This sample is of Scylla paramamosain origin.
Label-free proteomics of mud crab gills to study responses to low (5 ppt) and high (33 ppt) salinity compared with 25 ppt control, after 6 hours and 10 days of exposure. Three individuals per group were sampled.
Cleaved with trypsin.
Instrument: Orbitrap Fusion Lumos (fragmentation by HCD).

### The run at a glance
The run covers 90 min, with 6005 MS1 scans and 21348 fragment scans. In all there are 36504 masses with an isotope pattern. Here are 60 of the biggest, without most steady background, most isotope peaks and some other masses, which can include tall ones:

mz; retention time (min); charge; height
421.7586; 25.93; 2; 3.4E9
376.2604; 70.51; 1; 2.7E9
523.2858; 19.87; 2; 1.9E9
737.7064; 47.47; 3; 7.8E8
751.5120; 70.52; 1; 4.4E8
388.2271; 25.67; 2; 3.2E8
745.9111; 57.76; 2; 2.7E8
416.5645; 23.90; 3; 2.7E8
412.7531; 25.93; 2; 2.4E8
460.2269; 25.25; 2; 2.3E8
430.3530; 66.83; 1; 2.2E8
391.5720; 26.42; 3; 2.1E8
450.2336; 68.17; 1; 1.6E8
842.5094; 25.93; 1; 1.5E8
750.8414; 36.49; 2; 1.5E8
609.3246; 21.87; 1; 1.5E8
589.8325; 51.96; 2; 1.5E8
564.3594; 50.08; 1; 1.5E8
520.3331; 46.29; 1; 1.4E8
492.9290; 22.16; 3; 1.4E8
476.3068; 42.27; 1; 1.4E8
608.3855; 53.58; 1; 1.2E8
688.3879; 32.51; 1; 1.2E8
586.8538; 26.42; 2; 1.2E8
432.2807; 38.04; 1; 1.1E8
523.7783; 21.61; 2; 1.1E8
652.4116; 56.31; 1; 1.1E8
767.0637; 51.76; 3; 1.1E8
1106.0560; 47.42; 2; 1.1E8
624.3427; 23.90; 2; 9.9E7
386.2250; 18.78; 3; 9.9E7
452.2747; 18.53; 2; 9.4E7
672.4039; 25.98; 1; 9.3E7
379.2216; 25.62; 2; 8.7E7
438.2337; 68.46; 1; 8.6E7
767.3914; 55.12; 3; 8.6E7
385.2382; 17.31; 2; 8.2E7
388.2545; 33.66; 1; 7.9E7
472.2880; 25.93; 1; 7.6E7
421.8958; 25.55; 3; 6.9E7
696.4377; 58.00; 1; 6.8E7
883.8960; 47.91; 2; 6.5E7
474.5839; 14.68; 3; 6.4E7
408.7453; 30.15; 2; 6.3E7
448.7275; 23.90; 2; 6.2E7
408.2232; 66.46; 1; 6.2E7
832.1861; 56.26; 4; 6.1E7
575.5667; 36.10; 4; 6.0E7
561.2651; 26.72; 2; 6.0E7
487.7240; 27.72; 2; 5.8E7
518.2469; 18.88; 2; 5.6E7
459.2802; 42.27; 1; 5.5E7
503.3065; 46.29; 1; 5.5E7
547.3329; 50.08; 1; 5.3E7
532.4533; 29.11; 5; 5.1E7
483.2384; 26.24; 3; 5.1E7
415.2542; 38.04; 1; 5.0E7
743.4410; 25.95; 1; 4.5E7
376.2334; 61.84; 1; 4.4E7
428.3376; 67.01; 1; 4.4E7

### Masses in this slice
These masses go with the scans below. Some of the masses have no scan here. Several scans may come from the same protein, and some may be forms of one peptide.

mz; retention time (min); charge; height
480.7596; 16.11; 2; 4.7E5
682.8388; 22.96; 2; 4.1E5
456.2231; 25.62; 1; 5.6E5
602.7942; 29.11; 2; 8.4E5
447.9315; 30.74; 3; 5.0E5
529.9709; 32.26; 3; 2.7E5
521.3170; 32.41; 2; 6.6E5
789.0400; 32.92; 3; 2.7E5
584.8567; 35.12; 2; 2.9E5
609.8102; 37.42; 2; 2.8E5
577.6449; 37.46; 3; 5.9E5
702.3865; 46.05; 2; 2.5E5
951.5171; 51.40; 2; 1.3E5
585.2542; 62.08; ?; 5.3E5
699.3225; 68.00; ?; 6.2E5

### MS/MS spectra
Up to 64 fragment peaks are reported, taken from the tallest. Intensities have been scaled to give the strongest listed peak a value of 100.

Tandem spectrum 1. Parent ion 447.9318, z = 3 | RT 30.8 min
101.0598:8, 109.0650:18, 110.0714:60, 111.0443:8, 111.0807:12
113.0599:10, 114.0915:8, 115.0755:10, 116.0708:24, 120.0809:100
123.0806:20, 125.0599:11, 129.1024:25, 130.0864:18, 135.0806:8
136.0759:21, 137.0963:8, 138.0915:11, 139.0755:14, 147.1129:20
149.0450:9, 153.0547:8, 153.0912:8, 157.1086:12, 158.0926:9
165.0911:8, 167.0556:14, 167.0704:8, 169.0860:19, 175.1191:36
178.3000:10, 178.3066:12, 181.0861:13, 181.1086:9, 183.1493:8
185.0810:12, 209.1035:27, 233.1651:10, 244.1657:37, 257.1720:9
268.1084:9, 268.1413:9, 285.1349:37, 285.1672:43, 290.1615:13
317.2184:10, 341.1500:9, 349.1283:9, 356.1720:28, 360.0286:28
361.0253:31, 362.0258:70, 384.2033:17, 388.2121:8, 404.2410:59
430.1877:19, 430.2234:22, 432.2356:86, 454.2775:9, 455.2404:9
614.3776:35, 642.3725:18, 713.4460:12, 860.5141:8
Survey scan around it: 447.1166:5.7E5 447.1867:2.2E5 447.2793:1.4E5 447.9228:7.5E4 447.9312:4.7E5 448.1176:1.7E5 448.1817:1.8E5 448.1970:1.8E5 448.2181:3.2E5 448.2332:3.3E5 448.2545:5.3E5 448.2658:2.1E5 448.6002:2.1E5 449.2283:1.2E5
Explained peaks: immonium H (110.0714); immonium F (120.0809); y1-H2O (129.1024); y1-NH3 (130.0864); y1 (147.1129); a2 (257.1720); b2-NH3 (268.1413); b2 (285.1672); y3 (317.2184); FHA internal (356.1720); VFH internal (384.2033); a3 (404.2410); b3 (432.2356); y4 (454.2775); VFHA internal (455.2404); a5 (614.3776); b5 (642.3725)
Ranking:
1. RQFPLVFHAVK (confidence 99%)
From: RNA helicase (O3P69_009134, A0AAW0TAG5)

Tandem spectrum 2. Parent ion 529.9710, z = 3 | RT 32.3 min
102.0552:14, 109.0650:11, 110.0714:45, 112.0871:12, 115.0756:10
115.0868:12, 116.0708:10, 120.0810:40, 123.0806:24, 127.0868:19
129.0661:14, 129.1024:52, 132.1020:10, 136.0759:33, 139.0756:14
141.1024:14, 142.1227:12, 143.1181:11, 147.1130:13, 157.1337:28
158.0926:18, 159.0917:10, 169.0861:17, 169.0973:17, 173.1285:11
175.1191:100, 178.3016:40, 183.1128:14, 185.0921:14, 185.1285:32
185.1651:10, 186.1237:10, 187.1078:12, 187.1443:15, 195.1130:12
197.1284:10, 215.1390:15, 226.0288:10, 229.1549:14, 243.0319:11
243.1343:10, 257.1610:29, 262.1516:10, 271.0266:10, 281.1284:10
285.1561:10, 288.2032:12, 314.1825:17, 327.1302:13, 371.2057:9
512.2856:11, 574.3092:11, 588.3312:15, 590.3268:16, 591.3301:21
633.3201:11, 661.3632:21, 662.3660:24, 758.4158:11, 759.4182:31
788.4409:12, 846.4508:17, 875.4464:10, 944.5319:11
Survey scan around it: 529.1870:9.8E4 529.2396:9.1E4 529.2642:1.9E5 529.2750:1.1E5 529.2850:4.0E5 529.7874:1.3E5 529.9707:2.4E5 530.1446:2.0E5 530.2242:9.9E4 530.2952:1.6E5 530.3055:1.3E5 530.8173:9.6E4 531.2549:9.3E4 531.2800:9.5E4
Explained peaks: immonium R-NH3 (112.0871); immonium Y (136.0759); a2 (157.1337); y1-NH3 (158.0926); y1 (175.1191); b2 (185.1285); y4-NH3 (574.3092); y10^2 (588.3312); y6-NH3 (788.4409); y8-NH3 (944.5319)
Ranking:
1. IAGK[Carbamyl]DVGVITPYRR (confidence 30%)
2. [Carbamyl]-IAGKDVGVITPYRR (confidence 5%)
3. something unlisted (confidence 65%)
From: RNA helicase (O3P69_009134, A0AAW0TAG5), if the peptide is right

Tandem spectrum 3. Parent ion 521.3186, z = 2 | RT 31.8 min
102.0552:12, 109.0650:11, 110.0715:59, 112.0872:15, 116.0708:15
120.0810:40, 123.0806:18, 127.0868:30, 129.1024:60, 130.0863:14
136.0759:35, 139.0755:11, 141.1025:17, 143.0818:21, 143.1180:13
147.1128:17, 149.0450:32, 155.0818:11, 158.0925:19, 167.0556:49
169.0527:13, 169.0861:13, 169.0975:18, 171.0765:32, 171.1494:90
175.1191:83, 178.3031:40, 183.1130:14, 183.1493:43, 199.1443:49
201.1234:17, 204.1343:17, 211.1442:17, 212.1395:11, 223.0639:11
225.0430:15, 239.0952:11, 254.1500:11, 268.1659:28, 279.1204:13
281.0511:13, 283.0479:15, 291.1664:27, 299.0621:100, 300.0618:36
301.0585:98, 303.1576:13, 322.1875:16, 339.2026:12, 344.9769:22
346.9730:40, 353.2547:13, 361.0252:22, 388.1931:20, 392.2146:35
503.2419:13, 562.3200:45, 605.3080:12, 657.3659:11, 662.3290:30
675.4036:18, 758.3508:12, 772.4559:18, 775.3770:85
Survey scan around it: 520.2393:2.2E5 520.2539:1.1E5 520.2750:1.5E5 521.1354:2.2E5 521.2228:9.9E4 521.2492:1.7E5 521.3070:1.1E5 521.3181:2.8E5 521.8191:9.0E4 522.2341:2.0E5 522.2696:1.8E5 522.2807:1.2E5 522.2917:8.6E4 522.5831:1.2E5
Explained peaks: y1-H2O (129.1024); y1-NH3 (130.0863); y1 (147.1128); a2 (171.1494); b2 (199.1443); y2 (204.1343); y3 (291.1664); y4 (392.2146); y6 (562.3200); y7 (675.4036); y8 (772.4559)
Ranking:
1. VVAPIGITSGK (confidence 99%)
From: Uncharacterized protein (O3P69_007592, A0AAW0V0L1)

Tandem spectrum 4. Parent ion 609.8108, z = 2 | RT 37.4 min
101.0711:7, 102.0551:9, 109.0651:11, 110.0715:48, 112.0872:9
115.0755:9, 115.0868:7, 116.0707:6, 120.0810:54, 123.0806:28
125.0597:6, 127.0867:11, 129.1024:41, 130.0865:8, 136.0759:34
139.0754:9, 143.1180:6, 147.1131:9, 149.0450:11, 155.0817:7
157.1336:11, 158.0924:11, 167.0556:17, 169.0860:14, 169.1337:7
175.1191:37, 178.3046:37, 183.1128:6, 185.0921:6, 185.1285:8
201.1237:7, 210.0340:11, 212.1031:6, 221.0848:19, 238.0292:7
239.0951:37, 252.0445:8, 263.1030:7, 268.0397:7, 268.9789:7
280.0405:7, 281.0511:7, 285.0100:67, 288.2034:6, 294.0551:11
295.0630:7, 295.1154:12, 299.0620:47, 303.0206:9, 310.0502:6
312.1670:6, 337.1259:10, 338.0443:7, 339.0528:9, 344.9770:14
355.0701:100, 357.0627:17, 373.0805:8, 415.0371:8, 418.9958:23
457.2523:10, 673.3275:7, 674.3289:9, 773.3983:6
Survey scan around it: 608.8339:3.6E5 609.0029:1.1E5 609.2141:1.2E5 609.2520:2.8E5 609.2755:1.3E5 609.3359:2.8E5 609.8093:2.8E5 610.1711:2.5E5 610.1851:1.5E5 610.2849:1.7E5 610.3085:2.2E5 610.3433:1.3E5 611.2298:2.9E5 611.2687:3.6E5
Explained peaks: immonium E (102.0551); immonium R-NH3 (112.0872); immonium F (120.0810); a2 (157.1336); y1-NH3 (158.0924); y1 (175.1191); b2 (185.1285); y3-NH3 (312.1670); y5 (457.2523); y7 (673.3275)
Ranking:
1. LAFDVSEAGPGR (confidence 90%)
From: Calponin-homology (CH) domain-containing protein (O3P69_004113, A0AAW0UF51)

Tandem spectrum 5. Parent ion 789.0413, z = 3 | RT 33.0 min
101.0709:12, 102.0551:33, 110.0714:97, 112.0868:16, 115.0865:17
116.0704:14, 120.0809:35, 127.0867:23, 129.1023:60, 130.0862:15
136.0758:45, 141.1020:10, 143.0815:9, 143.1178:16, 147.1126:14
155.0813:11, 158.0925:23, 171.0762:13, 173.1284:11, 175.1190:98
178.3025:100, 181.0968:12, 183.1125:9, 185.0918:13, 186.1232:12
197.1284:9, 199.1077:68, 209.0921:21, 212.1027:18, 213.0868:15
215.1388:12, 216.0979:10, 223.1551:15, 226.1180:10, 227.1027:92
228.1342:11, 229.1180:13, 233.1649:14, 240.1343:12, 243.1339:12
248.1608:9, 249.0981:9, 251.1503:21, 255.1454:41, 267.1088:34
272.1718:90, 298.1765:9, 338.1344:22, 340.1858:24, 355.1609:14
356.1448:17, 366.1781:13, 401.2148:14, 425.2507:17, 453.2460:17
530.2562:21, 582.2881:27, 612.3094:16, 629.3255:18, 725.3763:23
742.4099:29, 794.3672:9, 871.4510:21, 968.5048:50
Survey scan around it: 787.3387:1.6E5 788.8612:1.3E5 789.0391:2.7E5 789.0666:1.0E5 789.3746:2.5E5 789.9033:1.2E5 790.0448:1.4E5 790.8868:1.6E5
Explained peaks: immonium E (102.0551); immonium H (110.0714); immonium R-NH3 (112.0868); y1-NH3 (158.0925); y1 (175.1190); b2-H2O (185.0918); y2-NH3 (255.1454); y2 (272.1718); b3-H2O (298.1765); EPE-H2O internal (338.1344); PEL internal (340.1858); EPE internal (356.1448); y3 (401.2148); a4 (425.2507); b4 (453.2460); y4 (530.2562); b5 (582.2881); y5 (629.3255); y6-NH3 (725.3763); y6 (742.4099); b7-H2O (794.3672); y7 (871.4510); y8 (968.5048)
Ranking:
1. TTLHETETEPEEPELVEEPR (confidence 99%)
From: Uncharacterized protein (O3P69_020640, A0AAW0TQ28)

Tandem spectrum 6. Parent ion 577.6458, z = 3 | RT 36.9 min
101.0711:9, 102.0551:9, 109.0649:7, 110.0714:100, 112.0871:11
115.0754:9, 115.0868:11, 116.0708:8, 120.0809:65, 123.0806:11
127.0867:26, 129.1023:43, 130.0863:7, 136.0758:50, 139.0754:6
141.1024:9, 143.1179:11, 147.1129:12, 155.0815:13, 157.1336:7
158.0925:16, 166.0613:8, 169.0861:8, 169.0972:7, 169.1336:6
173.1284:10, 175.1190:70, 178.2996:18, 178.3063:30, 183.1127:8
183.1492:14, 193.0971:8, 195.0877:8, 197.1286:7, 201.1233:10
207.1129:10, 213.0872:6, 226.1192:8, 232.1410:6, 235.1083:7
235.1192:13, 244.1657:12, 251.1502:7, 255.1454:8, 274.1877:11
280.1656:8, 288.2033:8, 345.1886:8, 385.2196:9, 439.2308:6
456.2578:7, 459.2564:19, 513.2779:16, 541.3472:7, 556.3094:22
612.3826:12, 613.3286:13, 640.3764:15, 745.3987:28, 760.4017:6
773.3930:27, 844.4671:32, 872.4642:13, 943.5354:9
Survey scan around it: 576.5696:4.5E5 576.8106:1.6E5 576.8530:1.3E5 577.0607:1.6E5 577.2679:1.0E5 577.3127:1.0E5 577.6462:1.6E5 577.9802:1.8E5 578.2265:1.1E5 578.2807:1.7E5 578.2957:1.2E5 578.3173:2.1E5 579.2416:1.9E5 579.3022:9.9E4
Explained peaks: immonium R-NH3 (112.0871); immonium F (120.0809); y1-H2O (129.1023); y1-NH3 (130.0863); immonium Y (136.0758); y1 (147.1129); b3 (345.1886); y5 (459.2564); b5 (513.2779); y6 (556.3094); y7 (613.3286); a7 (745.3987); y8 (760.4017); b7 (773.3930); a8 (844.4671); b8 (872.4642)
Ranking:
1. TSRPAPYVVFGPPGTGK (confidence 99%)
From: RNA helicase (O3P69_009134, A0AAW0TAG5)

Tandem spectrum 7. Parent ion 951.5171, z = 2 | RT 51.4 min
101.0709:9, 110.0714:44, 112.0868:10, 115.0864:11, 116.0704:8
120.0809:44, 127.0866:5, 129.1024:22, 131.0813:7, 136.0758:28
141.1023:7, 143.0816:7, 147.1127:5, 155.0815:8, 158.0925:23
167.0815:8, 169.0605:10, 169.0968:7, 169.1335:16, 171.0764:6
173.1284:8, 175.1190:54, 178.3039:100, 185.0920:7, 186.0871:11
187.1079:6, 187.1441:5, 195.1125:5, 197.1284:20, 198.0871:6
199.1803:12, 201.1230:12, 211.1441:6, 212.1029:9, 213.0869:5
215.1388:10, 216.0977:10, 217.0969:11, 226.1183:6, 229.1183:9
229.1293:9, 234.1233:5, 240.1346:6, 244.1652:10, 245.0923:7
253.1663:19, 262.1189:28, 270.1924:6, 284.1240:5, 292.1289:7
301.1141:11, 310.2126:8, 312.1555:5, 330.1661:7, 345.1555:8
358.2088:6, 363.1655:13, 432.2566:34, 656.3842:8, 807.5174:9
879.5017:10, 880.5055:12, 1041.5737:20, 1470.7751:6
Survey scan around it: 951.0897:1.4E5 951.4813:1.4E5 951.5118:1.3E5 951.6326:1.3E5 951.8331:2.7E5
Explained peaks: immonium Q (101.0709); immonium R-NH3 (112.0868); immonium F (120.0809); y1-NH3 (158.0925); y1 (175.1190); y2-NH3 (229.1293); a2 (234.1233); b2-NH3 (245.0923); b2 (262.1189); GQD internal (301.1141); PVL internal (310.2126); TLD-H2O internal (312.1555); TLD internal (330.1661); b3-H2O (345.1555); b3 (363.1655); y4 (432.2566); y10 (1041.5737)
Ranking:
1. FNTLDLRPVLGQDVSAR at M+1 (confidence 85%)
2. something unlisted (confidence 15%)
From: RNA helicase (O3P69_009134, A0AAW0TAG5)

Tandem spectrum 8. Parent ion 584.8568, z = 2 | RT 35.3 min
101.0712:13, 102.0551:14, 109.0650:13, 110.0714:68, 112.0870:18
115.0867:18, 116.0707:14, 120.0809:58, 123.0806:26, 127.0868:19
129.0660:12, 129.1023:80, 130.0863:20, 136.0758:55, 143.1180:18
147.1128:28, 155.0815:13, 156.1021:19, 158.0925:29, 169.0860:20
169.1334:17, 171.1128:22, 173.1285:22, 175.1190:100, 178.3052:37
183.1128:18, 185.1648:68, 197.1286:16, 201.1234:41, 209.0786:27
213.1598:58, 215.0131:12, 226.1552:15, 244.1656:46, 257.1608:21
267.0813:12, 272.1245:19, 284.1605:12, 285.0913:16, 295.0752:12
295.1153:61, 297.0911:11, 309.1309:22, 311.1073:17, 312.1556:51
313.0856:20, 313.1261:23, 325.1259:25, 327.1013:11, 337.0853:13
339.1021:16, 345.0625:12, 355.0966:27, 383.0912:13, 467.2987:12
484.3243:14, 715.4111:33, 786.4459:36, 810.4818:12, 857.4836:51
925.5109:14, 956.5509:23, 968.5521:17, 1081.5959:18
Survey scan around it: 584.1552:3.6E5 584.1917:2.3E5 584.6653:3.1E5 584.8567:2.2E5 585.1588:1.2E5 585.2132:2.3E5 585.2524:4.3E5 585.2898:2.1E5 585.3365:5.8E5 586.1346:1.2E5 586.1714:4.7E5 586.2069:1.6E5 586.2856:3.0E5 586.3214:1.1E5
Explained peaks: immonium R-NH3 (112.0870); y1-NH3 (158.0925); y1 (175.1190); a2 (185.1648); b2 (213.1598); SSP internal (272.1245); SPV internal (284.1605); y4-NH3 (467.2987); y4 (484.3243); y7 (715.4111); y8 (786.4459); y9 (857.4836); y10 (956.5509)
Ranking:
1. VLVAAGSSPVLR (confidence 99%)
From: Uncharacterized protein (O3P69_020640, A0AAW0TQ28)

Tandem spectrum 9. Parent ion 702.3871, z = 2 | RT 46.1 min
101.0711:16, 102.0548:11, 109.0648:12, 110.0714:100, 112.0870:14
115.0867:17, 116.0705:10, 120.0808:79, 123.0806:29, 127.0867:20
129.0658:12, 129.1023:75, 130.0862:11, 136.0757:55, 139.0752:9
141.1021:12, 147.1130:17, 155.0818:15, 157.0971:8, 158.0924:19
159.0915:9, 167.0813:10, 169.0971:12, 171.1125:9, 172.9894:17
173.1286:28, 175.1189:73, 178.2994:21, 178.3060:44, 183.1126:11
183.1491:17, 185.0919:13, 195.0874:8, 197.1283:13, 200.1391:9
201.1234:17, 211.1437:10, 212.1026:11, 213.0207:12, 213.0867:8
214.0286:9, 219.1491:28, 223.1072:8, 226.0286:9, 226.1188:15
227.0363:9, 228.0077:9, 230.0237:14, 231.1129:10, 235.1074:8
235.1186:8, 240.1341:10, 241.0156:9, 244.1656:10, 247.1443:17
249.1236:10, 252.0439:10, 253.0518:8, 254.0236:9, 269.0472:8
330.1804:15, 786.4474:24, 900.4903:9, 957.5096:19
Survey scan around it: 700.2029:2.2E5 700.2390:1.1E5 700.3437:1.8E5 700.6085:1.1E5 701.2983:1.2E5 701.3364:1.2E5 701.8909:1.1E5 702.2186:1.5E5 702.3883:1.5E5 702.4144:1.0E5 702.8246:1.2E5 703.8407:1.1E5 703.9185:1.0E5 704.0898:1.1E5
Explained peaks: immonium R-NH3 (112.0870); immonium F (120.0808); y1-NH3 (158.0924); y1 (175.1189); a2 (219.1491); b2 (247.1443); b3-H2O (330.1804); y8 (786.4474); y9 (900.4903); y10 (957.5096)
Ranking:
1. VFTVGNPSSGLGLR (confidence 85%)
2. something unlisted (confidence 15%)
From: Uncharacterized protein (O3P69_020640, A0AAW0TQ28)

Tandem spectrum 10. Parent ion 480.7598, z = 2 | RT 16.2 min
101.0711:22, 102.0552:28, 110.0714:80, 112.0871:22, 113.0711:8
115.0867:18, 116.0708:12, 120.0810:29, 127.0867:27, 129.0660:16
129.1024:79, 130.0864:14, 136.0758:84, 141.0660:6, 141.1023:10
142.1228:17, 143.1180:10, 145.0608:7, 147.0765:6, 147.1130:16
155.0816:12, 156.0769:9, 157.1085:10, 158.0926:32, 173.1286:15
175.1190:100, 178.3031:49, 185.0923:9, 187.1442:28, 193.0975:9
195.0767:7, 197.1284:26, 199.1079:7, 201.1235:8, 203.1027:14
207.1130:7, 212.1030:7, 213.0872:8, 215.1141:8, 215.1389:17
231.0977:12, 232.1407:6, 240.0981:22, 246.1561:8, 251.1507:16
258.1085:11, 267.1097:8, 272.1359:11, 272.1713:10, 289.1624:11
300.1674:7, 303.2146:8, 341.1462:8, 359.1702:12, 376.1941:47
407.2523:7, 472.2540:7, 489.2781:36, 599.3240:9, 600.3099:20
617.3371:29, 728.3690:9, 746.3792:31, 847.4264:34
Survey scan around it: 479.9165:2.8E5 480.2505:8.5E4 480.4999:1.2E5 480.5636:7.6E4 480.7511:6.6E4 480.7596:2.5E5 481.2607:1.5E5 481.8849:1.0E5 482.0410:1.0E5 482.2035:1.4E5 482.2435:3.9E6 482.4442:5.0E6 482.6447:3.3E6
Explained peaks: immonium Q (101.0711); immonium E (102.0552); immonium R-NH3 (112.0871); y1-H2O (157.1085); y1-NH3 (158.0926); y1 (175.1190); a2 (187.1442); b2-H2O (197.1284); y2-NH3 (215.1141); b2 (215.1389); y2 (232.1407); y3-NH3 (272.1359); y3 (289.1624); y6-H2O^2 (300.1674); y4-NH3 (359.1702); y4 (376.1941); y5 (489.2781); y6-H2O (599.3240); y6-NH3 (600.3099); y6 (617.3371); y7-H2O (728.3690); y7 (746.3792); y8 (847.4264)
Ranking:
1. ITEQLSGGR (confidence 99%)
From: Actin-related protein 3 (O3P69_005606, A0AAW0U8M1)

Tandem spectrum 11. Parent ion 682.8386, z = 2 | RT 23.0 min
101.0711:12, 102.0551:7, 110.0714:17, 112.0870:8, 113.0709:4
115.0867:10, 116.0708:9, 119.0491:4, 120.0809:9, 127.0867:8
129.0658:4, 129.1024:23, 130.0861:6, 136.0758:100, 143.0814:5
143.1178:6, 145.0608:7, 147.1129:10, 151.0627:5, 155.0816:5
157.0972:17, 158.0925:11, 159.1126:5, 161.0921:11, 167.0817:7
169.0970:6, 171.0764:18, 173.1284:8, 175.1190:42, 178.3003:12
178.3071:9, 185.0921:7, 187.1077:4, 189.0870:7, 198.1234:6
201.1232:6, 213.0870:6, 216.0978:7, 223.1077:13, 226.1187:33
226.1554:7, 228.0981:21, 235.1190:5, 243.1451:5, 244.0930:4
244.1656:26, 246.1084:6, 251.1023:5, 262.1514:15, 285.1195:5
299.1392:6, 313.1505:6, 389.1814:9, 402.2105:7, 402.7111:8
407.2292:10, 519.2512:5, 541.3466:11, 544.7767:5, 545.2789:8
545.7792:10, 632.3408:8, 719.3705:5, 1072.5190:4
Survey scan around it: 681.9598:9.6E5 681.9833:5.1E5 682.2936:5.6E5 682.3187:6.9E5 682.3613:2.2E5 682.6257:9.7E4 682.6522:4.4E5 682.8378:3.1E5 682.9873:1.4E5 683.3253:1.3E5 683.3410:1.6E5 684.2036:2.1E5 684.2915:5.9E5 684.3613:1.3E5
Explained peaks: immonium Q (101.0711); immonium E (102.0551); y1-H2O (129.1024); y1-NH3 (130.0861); immonium Y (136.0758); y1 (147.1129); a2 (161.0921); b2-H2O (171.0764); b2 (189.0870); SGA internal (216.0978); y2-H2O (226.1554); b3-H2O (228.0981); y2 (244.1656); b3 (246.1084); SPQ internal (313.1505); PQY internal (389.1814); y3 (407.2292); y5 (632.3408); y6 (719.3705)
Ranking:
1. TSGASIESPQYPK (confidence 99%)
From: Uncharacterized protein (O3P69_007592, A0AAW0V0L1)

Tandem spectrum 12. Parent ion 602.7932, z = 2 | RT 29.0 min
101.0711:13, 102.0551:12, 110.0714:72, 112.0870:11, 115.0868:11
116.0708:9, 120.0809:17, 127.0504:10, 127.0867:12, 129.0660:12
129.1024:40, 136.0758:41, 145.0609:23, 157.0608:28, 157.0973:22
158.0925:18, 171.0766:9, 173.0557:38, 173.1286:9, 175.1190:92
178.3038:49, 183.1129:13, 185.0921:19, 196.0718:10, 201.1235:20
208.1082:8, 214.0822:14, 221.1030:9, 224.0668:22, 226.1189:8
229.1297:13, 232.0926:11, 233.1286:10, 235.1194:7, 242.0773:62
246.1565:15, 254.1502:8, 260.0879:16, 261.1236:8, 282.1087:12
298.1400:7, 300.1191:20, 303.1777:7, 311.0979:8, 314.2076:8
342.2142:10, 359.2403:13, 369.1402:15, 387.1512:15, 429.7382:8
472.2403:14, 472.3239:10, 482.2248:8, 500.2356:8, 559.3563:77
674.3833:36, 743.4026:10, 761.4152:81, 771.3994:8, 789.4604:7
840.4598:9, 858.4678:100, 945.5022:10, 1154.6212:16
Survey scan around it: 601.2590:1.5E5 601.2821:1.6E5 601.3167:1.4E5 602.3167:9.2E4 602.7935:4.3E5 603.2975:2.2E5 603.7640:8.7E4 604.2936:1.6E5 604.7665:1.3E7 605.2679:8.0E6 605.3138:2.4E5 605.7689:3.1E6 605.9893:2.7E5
Explained peaks: immonium R-NH3 (112.0870); a2 (145.0609); SP-CO internal (157.0973); y1-NH3 (158.0925); b2 (173.0557); SL-CO internal (173.1286); y1 (175.1190); SL-H2O internal (183.1129); SP internal (185.0921); SL internal (201.1235); y2-NH3 (229.1297); a3 (232.0926); b3-H2O (242.0773); y2 (246.1565); b3 (260.0879); PSD-H2O internal (282.1087); PSD internal (300.1191); SLL internal (314.2076); y3-NH3 (342.2142); y3 (359.2403); SPSD internal (387.1512); y8^2 (429.7382); y4 (472.3239); PSDSL internal (500.2356); y5 (559.3563); y6 (674.3833); y7-H2O (743.4026); y7 (761.4152); y8-H2O (840.4598); y8 (858.4678); y9 (945.5022)
Ranking:
1. DGSSPSDSLLAR (confidence 99%)
From: Uncharacterized protein (O3P69_007592, A0AAW0V0L1)

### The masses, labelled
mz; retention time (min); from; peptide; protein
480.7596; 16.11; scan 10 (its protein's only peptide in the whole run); ITEQLSGGR; Actin-related protein 3 (A0AAW0U8M1) (rests on one peptide)
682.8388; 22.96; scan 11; TSGASIESPQYPK; Uncharacterized protein (A0AAW0V0L1)
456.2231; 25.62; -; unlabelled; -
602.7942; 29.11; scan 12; DGSSPSDSLLAR; Uncharacterized protein (A0AAW0V0L1)
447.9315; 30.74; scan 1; RQFPLVFHAVK; RNA helicase (A0AAW0TAG5)
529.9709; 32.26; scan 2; IAGK[Carbamyl]DVGVITPYRR (only a guess); RNA helicase (A0AAW0TAG5), if the peptide is right
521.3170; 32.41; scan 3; VVAPIGITSGK; Uncharacterized protein (A0AAW0V0L1)
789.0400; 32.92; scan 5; TTLHETETEPEEPELVEEPR; Uncharacterized protein (A0AAW0TQ28)
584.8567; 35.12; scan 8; VLVAAGSSPVLR; Uncharacterized protein (A0AAW0TQ28)
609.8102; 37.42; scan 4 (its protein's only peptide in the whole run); LAFDVSEAGPGR; Calponin-homology (CH) domain-containing protein (A0AAW0UF51) (rests on one peptide)
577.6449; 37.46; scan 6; TSRPAPYVVFGPPGTGK; RNA helicase (A0AAW0TAG5)
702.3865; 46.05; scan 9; VFTVGNPSSGLGLR; Uncharacterized protein (A0AAW0TQ28)
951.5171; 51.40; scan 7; FNTLDLRPVLGQDVSAR at M+1; RNA helicase (A0AAW0TAG5)
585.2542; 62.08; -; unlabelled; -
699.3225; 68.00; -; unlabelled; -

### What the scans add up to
- Scans 1, 6 and 7: 3 peptides of RNA helicase (O3P69_009134, A0AAW0TAG5). These scans cover residues 445-461, 691-701 and 870-886 of its 898 residues. Scan 2 may belong here too.
- Scans 3, 11 and 12: 3 peptides of Uncharacterized protein (O3P69_007592, A0AAW0V0L1). These scans cover residues 209-221, 379-390 and 1296-1306 of its 1654 residues.
- Scans 5, 8 and 9: 3 peptides of Uncharacterized protein (O3P69_020640, A0AAW0TQ28). These scans cover residues 1283-1302, 1938-1949 and 2061-2074 of its 2424 residues.